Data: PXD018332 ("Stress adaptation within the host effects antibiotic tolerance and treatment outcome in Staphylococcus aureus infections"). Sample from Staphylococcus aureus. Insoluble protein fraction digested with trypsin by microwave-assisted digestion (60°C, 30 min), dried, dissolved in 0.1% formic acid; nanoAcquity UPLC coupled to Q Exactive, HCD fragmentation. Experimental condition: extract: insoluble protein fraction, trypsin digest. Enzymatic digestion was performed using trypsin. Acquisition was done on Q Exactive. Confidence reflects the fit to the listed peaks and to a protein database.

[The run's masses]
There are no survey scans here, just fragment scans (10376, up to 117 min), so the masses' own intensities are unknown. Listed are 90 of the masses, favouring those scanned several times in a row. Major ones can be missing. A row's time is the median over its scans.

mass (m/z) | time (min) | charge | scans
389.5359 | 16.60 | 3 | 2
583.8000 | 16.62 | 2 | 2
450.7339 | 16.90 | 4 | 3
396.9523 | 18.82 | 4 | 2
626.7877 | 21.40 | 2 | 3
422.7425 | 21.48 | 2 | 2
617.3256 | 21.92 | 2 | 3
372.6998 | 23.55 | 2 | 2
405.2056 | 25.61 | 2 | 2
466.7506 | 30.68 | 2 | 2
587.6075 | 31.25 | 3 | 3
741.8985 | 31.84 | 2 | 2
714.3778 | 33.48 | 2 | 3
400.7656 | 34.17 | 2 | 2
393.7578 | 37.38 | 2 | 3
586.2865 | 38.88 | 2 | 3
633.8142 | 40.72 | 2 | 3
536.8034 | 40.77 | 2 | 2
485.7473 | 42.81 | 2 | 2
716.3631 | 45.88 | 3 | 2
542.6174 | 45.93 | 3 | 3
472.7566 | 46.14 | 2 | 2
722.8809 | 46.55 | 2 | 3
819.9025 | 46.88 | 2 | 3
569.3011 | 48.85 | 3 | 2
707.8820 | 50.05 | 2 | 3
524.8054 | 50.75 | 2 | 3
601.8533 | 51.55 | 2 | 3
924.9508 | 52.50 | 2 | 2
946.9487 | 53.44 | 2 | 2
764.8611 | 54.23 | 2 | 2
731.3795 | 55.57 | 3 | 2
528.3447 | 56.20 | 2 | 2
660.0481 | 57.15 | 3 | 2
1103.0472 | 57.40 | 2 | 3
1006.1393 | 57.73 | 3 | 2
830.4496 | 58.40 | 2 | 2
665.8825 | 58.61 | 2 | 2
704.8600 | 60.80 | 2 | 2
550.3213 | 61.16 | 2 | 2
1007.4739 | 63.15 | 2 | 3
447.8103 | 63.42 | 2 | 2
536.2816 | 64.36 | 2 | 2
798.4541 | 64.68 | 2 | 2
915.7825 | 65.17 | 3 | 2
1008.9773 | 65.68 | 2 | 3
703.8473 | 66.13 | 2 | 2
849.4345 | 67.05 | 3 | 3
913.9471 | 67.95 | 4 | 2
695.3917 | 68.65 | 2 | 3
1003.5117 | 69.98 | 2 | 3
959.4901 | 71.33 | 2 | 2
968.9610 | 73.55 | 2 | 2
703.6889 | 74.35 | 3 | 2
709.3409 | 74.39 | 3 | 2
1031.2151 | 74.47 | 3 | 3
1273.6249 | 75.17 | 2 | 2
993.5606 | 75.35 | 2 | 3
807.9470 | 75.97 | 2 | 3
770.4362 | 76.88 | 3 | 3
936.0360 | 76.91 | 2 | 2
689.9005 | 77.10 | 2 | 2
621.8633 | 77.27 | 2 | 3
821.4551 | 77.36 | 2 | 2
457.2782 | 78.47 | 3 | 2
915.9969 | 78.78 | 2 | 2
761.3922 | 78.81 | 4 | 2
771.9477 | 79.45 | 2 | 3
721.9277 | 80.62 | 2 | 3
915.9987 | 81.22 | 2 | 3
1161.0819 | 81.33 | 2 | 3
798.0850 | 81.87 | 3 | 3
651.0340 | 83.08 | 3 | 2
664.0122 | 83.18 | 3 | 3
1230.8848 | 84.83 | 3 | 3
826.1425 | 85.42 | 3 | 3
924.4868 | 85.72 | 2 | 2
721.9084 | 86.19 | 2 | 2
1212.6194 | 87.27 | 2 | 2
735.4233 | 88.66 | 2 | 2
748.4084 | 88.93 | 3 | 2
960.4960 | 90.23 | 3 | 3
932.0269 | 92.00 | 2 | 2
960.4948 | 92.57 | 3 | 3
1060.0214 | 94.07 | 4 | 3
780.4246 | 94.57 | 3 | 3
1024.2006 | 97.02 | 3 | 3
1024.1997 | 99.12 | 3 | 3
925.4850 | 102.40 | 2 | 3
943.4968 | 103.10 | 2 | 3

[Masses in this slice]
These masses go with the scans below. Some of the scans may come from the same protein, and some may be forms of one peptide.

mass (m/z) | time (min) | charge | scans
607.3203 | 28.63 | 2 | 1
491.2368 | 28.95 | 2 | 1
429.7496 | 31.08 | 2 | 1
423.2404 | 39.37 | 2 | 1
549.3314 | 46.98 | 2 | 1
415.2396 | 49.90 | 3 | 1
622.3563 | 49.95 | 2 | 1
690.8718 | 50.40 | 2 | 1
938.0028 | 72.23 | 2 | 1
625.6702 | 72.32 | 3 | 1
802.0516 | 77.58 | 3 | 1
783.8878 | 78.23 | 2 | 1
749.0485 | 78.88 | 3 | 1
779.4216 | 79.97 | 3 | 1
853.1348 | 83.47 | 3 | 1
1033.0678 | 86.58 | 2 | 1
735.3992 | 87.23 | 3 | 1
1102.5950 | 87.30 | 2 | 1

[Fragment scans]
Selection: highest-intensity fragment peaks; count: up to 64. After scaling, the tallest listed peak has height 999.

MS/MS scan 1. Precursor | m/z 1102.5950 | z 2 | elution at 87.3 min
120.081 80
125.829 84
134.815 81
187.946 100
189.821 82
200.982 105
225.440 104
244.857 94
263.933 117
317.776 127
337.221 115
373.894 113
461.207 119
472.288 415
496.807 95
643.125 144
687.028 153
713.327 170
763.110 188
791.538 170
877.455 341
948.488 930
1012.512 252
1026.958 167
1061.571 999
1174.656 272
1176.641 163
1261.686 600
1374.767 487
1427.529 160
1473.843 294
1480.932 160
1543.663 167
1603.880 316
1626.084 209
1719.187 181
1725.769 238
ID: LSQAAMEVLSIIAYNQPLSR [90%]
Source protein: Segregation and condensation protein B (scpB, P60218)
Annotated peaks: y9 (1061.571); y8 (948.488); y11 (1261.686); y12 (1374.767); y4 (472.288); y7 (877.455); y13 (1473.843); y10 (1174.656); b10-H2O (1012.512); b7-H2O (713.327)

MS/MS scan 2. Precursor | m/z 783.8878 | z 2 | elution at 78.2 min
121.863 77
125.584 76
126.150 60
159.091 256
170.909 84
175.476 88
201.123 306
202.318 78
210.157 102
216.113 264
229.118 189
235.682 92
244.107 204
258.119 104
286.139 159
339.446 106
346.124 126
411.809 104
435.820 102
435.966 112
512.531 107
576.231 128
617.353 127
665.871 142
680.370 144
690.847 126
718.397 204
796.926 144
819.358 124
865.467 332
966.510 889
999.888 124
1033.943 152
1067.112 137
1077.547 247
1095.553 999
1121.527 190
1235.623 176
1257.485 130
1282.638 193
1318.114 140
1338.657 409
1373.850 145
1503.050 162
ID: DIGWETFTDEIIK [99%]
Source protein: Uracil-DNA glycosylase (ung, P67075)
Annotated peaks: y9 (1095.553); y8 (966.510); y11 (1338.657); y7 (865.467); a2 (201.123); GW-CO internal (216.113); Imm-W (159.091); y9-H2O (1077.547); y6 (718.397); GW internal (244.107); b2 (229.118); b3 (286.139); y5 (617.353); TDE internal (346.124)

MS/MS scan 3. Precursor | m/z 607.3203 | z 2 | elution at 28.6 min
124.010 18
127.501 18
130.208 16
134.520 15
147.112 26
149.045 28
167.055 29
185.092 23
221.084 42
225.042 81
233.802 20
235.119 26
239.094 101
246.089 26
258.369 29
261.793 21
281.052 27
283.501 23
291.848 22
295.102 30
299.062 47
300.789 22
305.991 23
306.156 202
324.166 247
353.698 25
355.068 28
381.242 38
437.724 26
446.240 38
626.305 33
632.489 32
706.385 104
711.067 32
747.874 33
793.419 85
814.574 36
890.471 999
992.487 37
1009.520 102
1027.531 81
ID: SVHPSPLSAYR [90%]
Source protein: Uracil-DNA glycosylase (ung, P67075)
Annotated peaks: y8 (890.471); b3 (324.166); b3-H2O (306.156); y6 (706.385); y9-H2O (1009.520); y7 (793.419); y9 (1027.531); HP internal (235.119); y6²⁺ (353.698); PS internal (185.092)

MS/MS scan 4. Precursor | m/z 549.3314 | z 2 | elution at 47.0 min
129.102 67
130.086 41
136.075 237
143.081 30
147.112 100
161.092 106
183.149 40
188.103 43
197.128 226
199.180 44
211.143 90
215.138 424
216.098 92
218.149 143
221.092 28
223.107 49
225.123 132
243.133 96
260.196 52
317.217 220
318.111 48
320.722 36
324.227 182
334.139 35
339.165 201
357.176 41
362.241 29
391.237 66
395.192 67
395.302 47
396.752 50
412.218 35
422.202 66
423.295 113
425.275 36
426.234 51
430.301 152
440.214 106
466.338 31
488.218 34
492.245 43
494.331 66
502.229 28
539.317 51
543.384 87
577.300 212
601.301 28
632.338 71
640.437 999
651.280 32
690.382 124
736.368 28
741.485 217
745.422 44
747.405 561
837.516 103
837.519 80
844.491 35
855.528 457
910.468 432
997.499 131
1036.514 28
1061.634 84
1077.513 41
ID: ELNTPLIVAK [99%]
Source protein: HPr kinase/phosphorylase (hprK, P60700)
Annotated peaks: y6 (640.437); y8 (855.528); a2 (215.138); y3 (317.217); y7 (741.485); b3-H2O (339.165); PLI internal (324.227); y4 (430.301); y2 (218.149); b2-H2O (225.123); PLIV internal (423.295); b4-H2O (440.214); y1 (147.112); b2 (243.133); NT internal (216.098); PL internal (211.143); y5 (543.384); y8-H2O (837.519); y1-H2O (129.102); PLIVA internal (494.331); LNTP internal (426.234); NT-CO internal (188.103); b3 (357.176); y1-NH3 (130.086); PL-CO internal (183.149); y6²⁺ (320.722); TPLI internal (425.275); y7-H2O²⁺ (362.241)

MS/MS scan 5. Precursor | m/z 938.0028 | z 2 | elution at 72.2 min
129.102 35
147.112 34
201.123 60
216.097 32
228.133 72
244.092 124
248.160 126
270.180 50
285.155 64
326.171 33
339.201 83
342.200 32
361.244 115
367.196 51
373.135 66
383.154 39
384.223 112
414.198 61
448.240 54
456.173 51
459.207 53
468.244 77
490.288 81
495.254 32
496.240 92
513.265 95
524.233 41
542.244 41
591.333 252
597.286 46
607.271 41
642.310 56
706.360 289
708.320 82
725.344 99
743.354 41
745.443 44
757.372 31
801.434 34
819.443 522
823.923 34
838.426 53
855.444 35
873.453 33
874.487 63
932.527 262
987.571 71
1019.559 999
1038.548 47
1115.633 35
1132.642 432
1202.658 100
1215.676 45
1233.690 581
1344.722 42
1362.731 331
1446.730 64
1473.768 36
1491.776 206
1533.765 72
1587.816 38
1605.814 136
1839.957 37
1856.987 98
ID: VGLNEETLSILDTEITK [99%]
Source protein: HPr kinase/phosphorylase (hprK, P60700)
Annotated peaks: y9 (1019.559); y11 (1233.690); y7 (819.443); y10 (1132.642); y12 (1362.731); y6 (706.360); y8 (932.527); y5 (591.333); y13 (1491.776); y14 (1605.814); y2 (248.160); NE internal (244.092); y3 (361.244); b4 (384.223); b7-H2O (725.344); b5 (513.265); b5-NH3 (496.240); y4 (490.288); LN internal (228.133); NEE internal (373.135); GLN internal (285.155); GLNE internal (414.198); LS internal (201.123); b6 (642.310); b8-H2O (838.426); LDTE internal (459.207); b4-NH3 (367.196); b3 (270.180); b10-H2O (1038.548); y11-H2O (1215.676); y12-H2O (1344.722); b7 (743.354); y14-H2O (1587.816); y13-H2O (1473.768); a2 (129.102); y1 (147.112); y7-H2O (801.434); b5-H2O (495.254); ILD internal (342.200); NE-CO internal (216.097)

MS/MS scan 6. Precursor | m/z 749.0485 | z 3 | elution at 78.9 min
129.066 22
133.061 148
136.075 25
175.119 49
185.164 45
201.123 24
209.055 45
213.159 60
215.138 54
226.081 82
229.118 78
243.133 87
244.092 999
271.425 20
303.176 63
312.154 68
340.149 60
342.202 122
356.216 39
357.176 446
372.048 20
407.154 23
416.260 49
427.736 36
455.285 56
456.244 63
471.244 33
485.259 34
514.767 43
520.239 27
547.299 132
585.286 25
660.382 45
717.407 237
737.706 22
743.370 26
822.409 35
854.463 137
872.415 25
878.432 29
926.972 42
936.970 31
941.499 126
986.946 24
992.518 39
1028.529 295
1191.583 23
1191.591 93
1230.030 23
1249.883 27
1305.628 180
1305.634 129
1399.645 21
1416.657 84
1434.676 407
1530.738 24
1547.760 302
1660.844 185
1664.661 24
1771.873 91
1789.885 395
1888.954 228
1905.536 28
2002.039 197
ID: DQLVELIENYSSHGLMIQR [99%]
Source protein: Segregation and condensation protein B (scpB, P60218)
Annotated peaks: b2 (244.092); b3 (357.176); y12 (1434.676); y15 (1789.885); y13 (1547.760); y9 (1028.529); y6 (717.407); y16 (1888.954); y17 (2002.039); y14 (1660.844); y7 (854.463); y4 (547.299); y11 (1305.634); y8 (941.499); LVE internal (342.202); y10 (1191.591); y15-H2O (1771.873); EL internal (243.133); y12-H2O (1416.657); b2-H2O (226.081); VE internal (229.118); b4 (456.244); y2 (303.176); b3-NH3 (340.149); LV internal (213.159); LVEL internal (455.285); EL-CO internal (215.138); y1 (175.119); y3 (416.260); LV-CO internal (185.164); y5 (660.382); y9²⁺ (514.767); y17-H2O²⁺ (992.518); ELI internal (356.216); y7²⁺ (427.736); y14-NH3²⁺ (822.409); ELIE internal (485.259); IENY internal (520.239); prec-NH3³⁺ (743.370); Imm-Y (136.075); b5 (585.286); VE-CO internal (201.123); y13-NH3 (1530.738); ENY internal (407.154)

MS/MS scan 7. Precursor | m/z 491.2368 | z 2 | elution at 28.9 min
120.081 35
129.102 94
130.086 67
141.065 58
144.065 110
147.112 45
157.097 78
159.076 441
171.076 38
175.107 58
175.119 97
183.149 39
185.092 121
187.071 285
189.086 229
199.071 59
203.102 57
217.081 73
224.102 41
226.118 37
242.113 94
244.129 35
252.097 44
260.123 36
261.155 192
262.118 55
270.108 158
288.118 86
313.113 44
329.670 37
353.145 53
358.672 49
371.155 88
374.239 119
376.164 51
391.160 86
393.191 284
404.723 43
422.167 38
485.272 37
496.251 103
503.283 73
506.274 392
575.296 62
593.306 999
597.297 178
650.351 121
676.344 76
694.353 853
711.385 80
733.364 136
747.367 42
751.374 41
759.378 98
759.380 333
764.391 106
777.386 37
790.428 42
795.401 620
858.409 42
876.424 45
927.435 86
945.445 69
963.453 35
ID: DATTSLMSR [99%]
Source protein: HPr kinase/phosphorylase (hprK, P60700)
Annotated peaks: y5 (593.306); y6 (694.353); y7 (795.401); a2 (159.076); y4 (506.274); b2 (187.071); y3 (393.191); TS internal (189.086); b3-H2O (270.108); TT-H2O internal (185.092); y1 (175.119); b4-H2O (371.155); b3 (288.118); y6-H2O (676.344); y5-H2O (575.296); TT-CO internal (175.107); TT internal (203.102); y3-NH3 (376.164); TS-H2O internal (171.076); y7-H2O (777.386); a3 (260.123)

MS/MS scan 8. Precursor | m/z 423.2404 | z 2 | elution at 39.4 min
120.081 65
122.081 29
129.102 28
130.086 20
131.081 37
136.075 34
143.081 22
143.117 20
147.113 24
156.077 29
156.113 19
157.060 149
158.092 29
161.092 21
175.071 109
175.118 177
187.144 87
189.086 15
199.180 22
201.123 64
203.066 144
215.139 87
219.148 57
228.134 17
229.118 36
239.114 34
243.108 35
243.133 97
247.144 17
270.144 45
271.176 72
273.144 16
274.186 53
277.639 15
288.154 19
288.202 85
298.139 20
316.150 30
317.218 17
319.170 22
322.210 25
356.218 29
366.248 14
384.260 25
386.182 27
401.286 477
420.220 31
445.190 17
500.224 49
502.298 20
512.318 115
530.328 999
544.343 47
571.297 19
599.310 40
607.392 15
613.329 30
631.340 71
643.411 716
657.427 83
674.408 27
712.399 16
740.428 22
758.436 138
ID: SDIELIR [99%]
Source protein: Segregation and condensation protein B (scpB, P60218)
Annotated peaks: y4 (530.328); y5 (643.411); y3 (401.286); y1 (175.118); b2 (203.066); y6 (758.436); y4-H2O (512.318); a2 (175.071); IE internal (243.133); IE-CO internal (215.139); y2 (288.202); y2-NH3 (271.176); DI-CO internal (201.123); DI internal (229.118); b3 (316.150); y1-NH3 (158.092); IEL internal (356.218); y3-NH3 (384.260); y5²⁺ (322.210); y6-H2O (740.428); b3-H2O (298.139); a3 (288.154); b4 (445.190)

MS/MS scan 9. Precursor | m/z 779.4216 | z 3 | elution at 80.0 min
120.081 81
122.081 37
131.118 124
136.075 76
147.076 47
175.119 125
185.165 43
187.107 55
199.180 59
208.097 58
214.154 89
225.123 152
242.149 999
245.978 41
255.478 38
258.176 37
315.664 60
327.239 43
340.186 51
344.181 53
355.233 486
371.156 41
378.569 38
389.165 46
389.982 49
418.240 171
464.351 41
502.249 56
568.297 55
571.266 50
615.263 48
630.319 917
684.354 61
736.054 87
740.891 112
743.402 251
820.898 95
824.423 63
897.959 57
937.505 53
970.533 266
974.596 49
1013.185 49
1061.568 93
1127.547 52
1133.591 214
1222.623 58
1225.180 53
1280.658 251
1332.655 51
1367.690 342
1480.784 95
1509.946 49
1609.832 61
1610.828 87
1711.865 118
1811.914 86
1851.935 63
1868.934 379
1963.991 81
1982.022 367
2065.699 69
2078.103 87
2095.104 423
ID: IQLLGTTELSFYNLLPDKDR [99%]
Source protein: HPr kinase/phosphorylase (hprK, P60700)
Annotated peaks: b2 (242.149); y5 (630.319); b3 (355.233); y18 (2095.104); y16 (1868.934); y17 (1982.022); y11 (1367.690); y8 (970.533); y6 (743.402); y10 (1280.658); y9 (1133.591); y3 (418.240); b2-NH3 (225.123); y1 (175.119); y12²⁺ (740.891); a2 (214.154); y13+i (1610.828); y15 (1811.914); y17-H2O (1963.991); Imm-F (120.081); Imm-Y (136.075); y13 (1609.832); y11²⁺ (684.354); y5²⁺ (315.664); TEL internal (344.181); GTTE internal (389.165); a3 (327.239)

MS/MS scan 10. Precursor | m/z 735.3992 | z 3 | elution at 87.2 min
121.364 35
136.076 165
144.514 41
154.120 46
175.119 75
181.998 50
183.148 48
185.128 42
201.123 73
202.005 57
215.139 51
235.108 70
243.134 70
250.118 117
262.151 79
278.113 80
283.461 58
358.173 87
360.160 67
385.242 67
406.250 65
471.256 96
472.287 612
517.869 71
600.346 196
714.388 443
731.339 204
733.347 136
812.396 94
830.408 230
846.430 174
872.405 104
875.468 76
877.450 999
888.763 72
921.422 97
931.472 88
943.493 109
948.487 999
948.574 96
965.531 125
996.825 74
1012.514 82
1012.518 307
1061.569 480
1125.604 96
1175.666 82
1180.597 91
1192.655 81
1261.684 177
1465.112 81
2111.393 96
Same neutral mass as scan 1, in a different charge state and at about the same time. Recurring here: scan 1's y4, y7, y8, y9 and y11.
ID: LSQAAMEVLSIIAYNQPLSR [99%]
Source protein: Segregation and condensation protein B (scpB, P60218)
Annotated peaks: y7 (877.450); y8 (948.487); y4 (472.287); y9 (1061.569); y6 (714.388); b8 (830.408); b7 (731.339); y5 (600.346); y11 (1261.684); Imm-Y (136.076); YN-CO internal (250.118); b9 (943.493); b5 (471.256); b11-H2O (1125.604); b8-H2O (812.396); SQAA internal (358.173); b10-H2O (1012.514); YN internal (278.113); y2 (262.151); y1 (175.119); b2 (201.123); AY internal (235.108); SIIA internal (385.242); MEV internal (360.160); IA internal (185.128)

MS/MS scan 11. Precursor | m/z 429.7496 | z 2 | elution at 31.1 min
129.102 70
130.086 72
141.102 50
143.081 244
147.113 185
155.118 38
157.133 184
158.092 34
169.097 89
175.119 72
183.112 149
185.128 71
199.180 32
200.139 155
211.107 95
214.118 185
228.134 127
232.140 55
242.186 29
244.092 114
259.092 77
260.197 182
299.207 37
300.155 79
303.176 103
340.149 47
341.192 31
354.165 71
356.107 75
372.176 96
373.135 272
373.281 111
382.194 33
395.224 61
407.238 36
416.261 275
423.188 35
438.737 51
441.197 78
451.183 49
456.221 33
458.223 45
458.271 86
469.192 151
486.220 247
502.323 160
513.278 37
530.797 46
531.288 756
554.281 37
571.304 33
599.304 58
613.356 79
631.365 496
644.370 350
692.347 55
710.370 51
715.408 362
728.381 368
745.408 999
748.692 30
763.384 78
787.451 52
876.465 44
ID: LNEEIIK [99%]
Source protein: HPr kinase/phosphorylase (hprK, P60700)
Annotated peaks: y6 (745.408); y5 (631.365); y6-NH3 (728.381); NEE internal (373.135); b4 (486.220); y1 (147.113); y2 (260.197); y4 (502.323); a2 (200.139); b4-NH3 (469.192); b2 (228.134); NE internal (244.092); y3 (373.281); EEI internal (372.176); b2-NH3 (211.107); y5-H2O (613.356); EE internal (259.092); y1-NH3 (130.086); EEI-H2O internal (354.165); y1-H2O (129.102); b5 (599.304); b3-NH3 (340.149); a4 (458.223); a5 (571.304); y2-H2O (242.186)

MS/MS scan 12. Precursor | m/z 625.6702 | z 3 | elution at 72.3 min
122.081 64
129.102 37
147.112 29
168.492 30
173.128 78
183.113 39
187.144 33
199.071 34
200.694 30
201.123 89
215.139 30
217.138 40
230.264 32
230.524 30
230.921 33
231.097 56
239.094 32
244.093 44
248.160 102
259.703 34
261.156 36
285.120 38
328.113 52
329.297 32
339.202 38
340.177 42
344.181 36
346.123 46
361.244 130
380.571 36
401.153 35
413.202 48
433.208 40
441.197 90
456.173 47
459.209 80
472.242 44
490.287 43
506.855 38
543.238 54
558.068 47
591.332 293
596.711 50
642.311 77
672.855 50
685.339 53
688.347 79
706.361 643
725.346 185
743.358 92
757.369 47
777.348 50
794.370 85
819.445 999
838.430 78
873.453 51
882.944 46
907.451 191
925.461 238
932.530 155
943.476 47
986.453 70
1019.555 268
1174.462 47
Same neutral mass as scan 5, in a different charge state and at about the same time. Shared peaks include that scan's y2, y3, y4, y5, y6, y7, y8 and y9.
ID: VGLNEETLSILDTEITK [99%]
Source protein: HPr kinase/phosphorylase (hprK, P60700)
Annotated peaks: y7 (819.445); y6 (706.361); y5 (591.332); y9 (1019.555); b9-H2O (925.461); b7-H2O (725.346); y8 (932.530); y3 (361.244); y2 (248.160); b7 (743.358); LS internal (201.123); LDTE internal (459.209); y6-H2O (688.347); b8-H2O (838.430); LS-CO internal (173.128); b6 (642.311); ET internal (231.097); DTE-H2O internal (328.113); b9 (943.476); DTE internal (346.123); NE internal (244.093); y4 (490.287); LS-H2O internal (183.113); a2 (129.102); ETL internal (344.181); TL-CO internal (187.144); TL internal (215.139); y1 (147.112)

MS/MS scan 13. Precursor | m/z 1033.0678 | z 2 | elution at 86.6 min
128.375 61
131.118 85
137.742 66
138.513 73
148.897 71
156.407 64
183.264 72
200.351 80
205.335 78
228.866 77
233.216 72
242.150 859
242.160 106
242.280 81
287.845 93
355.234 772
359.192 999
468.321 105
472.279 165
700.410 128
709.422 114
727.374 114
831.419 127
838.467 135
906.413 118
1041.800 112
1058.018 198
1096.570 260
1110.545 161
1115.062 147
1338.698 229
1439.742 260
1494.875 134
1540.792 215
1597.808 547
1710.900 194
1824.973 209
Compared with scan 9, the neutral mass is about 271.12 Da lighter. The peaks in common include that scan's b2 and b3. Moved by the same mass: that scan's y5 to 359.192 (y3 here), y6 to 472.279 (y4 here), y11 to 1096.570 (y9 here), y13 to 1338.698 (y11 here), y15 to 1540.792 (y13 here).
ID: IQLLGTTELSFYNLLPDK [99%]
Source protein: HPr kinase/phosphorylase (hprK, P60700)
Annotated peaks: y3 (359.192); b2 (242.150); b3 (355.234); y14 (1597.808); y12 (1439.742); y9 (1096.570); y11 (1338.698); y13 (1540.792); y15 (1710.900); y4 (472.279); b8-H2O (838.467); b7-H2O (709.422); b4 (468.321)

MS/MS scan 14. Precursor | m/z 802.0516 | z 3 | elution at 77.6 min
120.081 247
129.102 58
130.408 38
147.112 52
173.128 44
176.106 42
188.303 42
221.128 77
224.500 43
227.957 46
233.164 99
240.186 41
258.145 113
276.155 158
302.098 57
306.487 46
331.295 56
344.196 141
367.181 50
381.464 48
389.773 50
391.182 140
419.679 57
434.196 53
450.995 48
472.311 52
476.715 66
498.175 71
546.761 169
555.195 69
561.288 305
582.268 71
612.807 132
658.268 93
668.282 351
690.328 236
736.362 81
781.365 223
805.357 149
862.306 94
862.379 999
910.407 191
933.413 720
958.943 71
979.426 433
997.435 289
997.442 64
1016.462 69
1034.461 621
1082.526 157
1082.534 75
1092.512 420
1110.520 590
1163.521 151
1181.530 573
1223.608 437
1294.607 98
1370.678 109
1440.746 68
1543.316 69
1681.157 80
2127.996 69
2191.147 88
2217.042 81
ID: MDNHGILESLLFTAGDEGLDEK [99%]
Source protein: Segregation and condensation protein B (scpB, P60218)
Annotated peaks: y8 (862.379); y9 (933.413); y10 (1034.461); b10 (1110.520); y11 (1181.530); b11 (1223.608); b9-H2O (979.426); b10-H2O (1092.512); b6 (668.282); y5 (561.288); Imm-F (120.081); y6 (690.328); b7 (781.365); b8 (910.407); b10-H2O²⁺ (546.761); y2 (276.155); a10 (1082.526); y11-H2O (1163.521); y7 (805.357); y3 (391.182); y2-H2O (258.145); b12 (1370.678); y12 (1294.607); b13²⁺ (736.362); y11-H2O²⁺ (582.268); b4 (498.175); b5 (555.195); b9 (997.442); y1-H2O (129.102); GDE internal (302.098); y1 (147.112)

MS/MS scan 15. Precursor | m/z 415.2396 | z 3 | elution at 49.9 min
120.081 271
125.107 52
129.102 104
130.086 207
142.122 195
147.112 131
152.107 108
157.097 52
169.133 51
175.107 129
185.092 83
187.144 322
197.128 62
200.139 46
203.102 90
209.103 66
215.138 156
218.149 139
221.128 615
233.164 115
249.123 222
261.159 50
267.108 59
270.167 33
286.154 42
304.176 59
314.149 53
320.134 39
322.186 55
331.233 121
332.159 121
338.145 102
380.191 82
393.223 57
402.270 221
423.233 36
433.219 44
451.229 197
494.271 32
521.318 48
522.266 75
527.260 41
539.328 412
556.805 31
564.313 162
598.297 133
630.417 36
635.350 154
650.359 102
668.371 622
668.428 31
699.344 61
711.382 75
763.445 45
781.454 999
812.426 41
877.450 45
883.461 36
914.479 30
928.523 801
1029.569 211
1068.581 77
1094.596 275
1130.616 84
ID: LTTFLEHALAK [99%]
Source protein: HPr kinase/phosphorylase (hprK, P60700)
Annotated peaks: y7 (781.454); y8 (928.523); y6 (668.371); TF-CO internal (221.128); y5 (539.328); a2 (187.144); Imm-F (120.081); TF internal (249.123); y4 (402.270); y9 (1029.569); y1-NH3 (130.086); LEHA internal (451.229); b2 (215.138); y2 (218.149); y1 (147.112); TT-CO internal (175.107); y3 (331.233); FL-CO internal (233.164); y1-H2O (129.102); EHA internal (338.145); y6-H2O (650.359); TT internal (203.102); y10 (1130.616); TT-H2O internal (185.092); LEH internal (380.191); HA internal (209.103); b2-H2O (197.128); EH internal (267.108); HALA internal (393.223); HAL internal (322.186); FL internal (261.159); y2-H2O (200.139); y7-H2O (763.445); FLEH internal (527.260); EHA-H2O internal (320.134); y5²⁺ (270.167); y10-H2O²⁺ (556.805)

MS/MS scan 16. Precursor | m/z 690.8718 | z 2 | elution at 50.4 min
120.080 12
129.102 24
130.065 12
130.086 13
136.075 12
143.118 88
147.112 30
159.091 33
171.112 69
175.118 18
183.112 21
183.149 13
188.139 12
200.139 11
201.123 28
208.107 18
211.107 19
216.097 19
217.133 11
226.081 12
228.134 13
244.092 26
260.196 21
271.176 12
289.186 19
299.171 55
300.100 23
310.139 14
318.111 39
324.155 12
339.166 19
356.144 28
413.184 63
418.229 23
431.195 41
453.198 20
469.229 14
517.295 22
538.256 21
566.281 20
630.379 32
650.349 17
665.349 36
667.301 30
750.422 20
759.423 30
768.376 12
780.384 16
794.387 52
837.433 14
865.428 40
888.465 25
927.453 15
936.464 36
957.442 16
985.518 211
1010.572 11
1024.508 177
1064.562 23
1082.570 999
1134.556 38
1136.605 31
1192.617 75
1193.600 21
ID: GLQPPEELVEAAK [99%]
Source protein: HPr kinase/phosphorylase (hprK, P60700)
Annotated peaks: y10 (1082.570); y9 (985.518); a2 (143.118); y11-H2O (1192.617); b2 (171.112); b3 (299.171); PPEELV internal (665.349); y6 (630.379); y1 (147.112); y7 (759.423); y2-NH3 (201.123); PEE internal (356.144); y8 (888.465); y1-H2O (129.102); y10-H2O (1064.562); y4 (418.229); y5 (517.295); y11-NH3 (1193.600); PPEE internal (453.198); PPEEL internal (566.281); y3 (289.186); PEEL internal (469.229); y1-NH3 (130.086); PPE internal (324.155); a3 (271.176); y2-H2O (200.139)

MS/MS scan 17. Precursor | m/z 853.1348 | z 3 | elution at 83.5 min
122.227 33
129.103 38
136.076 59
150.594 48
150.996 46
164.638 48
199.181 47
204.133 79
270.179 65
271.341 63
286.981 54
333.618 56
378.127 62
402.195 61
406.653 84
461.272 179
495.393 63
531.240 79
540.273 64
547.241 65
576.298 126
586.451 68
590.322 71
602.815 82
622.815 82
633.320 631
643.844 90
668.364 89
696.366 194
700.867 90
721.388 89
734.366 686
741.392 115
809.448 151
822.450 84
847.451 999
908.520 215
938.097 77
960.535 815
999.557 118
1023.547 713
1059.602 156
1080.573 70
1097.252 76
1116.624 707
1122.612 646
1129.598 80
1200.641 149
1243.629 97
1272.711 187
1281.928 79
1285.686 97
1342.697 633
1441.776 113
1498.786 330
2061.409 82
ID: TTSLHGVLVDVYGVGVLITGDSGIGK [99%]
Source protein: HPr kinase/phosphorylase (hprK, P60700)
Annotated peaks: y9 (847.451); y10 (960.535); b10 (1023.547); y12 (1116.624); y8 (734.366); b11 (1122.612); b13 (1342.697); y7 (633.320); b15 (1498.786); b9 (908.520); b7 (696.366); y14 (1272.711); y5 (461.272); y11 (1059.602); b8 (809.448); y6 (576.298); b14 (1441.776); b12 (1285.686); b14²⁺ (721.388); y2 (204.133); GVL internal (270.179); b5 (540.273); Imm-Y (136.076); y1-H2O (129.103)

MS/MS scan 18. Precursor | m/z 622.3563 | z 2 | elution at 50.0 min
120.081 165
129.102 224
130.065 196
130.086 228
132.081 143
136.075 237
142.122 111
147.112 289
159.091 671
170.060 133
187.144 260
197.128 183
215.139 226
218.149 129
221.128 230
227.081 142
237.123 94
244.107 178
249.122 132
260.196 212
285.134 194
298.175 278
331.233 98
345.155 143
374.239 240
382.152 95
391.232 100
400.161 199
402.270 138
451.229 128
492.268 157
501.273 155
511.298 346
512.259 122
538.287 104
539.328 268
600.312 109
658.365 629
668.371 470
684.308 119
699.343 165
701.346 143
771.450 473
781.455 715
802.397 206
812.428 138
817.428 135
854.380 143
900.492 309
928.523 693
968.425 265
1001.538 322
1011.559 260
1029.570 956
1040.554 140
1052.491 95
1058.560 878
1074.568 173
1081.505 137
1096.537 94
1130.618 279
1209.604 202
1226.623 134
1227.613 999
Same neutral mass as scan 15, at another charge and at about the same time. Shared peaks include scan 15's y3, y4, y5, y6, y7, y8, y9 and y10.
ID: LTTFLEHALAK [99%]
Source protein: HPr kinase/phosphorylase (hprK, P60700)
Annotated peaks: y9 (1029.570); y7 (781.455); y8 (928.523); y6 (668.371); y1 (147.112); y10 (1130.618); b3-H2O (298.175); y5 (539.328); y9-H2O (1011.559); a2 (187.144); y1-NH3 (130.086); b2 (215.139); y1-H2O (129.102); b2-H2O (197.128); Imm-F (120.081); y4 (402.270); y2 (218.149); LEHA internal (451.229); y7²⁺ (391.232); y3 (331.233)
Further peaks fit a co-eluting peptide: HFDLNGQSYTYYDLK, charge 3, m/z 621.96; its peaks: y2 (260.196); b2 (285.134); b3 (400.161); y4 (538.287); b6 (684.308); y5 (701.346); y6 (802.397); y8 (1052.491)

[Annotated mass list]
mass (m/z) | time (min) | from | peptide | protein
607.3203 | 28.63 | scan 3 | SVHPSPLSAYR | ung
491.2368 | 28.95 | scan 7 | DATTSLMSR | hprK
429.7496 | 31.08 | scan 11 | LNEEIIK | hprK
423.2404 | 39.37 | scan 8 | SDIELIR | scpB
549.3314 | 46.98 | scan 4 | ELNTPLIVAK | hprK
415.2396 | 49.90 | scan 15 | LTTFLEHALAK | hprK
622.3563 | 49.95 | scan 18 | LTTFLEHALAK | hprK
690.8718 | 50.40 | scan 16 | GLQPPEELVEAAK | hprK
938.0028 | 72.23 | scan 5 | VGLNEETLSILDTEITK | hprK
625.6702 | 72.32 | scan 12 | VGLNEETLSILDTEITK | hprK
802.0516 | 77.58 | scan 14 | MDNHGILESLLFTAGDEGLDEK | scpB
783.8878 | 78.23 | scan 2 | DIGWETFTDEIIK | ung
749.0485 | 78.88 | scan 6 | DQLVELIENYSSHGLMIQR | scpB
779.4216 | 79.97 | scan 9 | IQLLGTTELSFYNLLPDKDR | hprK
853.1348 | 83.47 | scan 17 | TTSLHGVLVDVYGVGVLITGDSGIGK | hprK
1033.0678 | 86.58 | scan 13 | IQLLGTTELSFYNLLPDK | hprK
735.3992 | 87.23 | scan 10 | LSQAAMEVLSIIAYNQPLSR | scpB
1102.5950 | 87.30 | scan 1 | LSQAAMEVLSIIAYNQPLSR | scpB

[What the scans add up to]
- Scans 1, 6, 8, 10 and 14: 4 peptides of Segregation and condensation protein B (scpB, P60218). These scans cover residues 1-22, 33-51 and 80-106 of its 180 residues.
- Scans 2 and 3: 2 peptides of Uracil-DNA glycosylase (ung, P67075). These scans cover residues 131-143 and 178-188 of its 218 residues.
- Scans 4, 5, 7, 9, 11, 12, 13, 15, 16, 17 and 18: 9 peptides of HPr kinase/phosphorylase (hprK, P60700). These scans cover residues 50-69, 89-157, 242-258 and 297-303 of its 310 residues.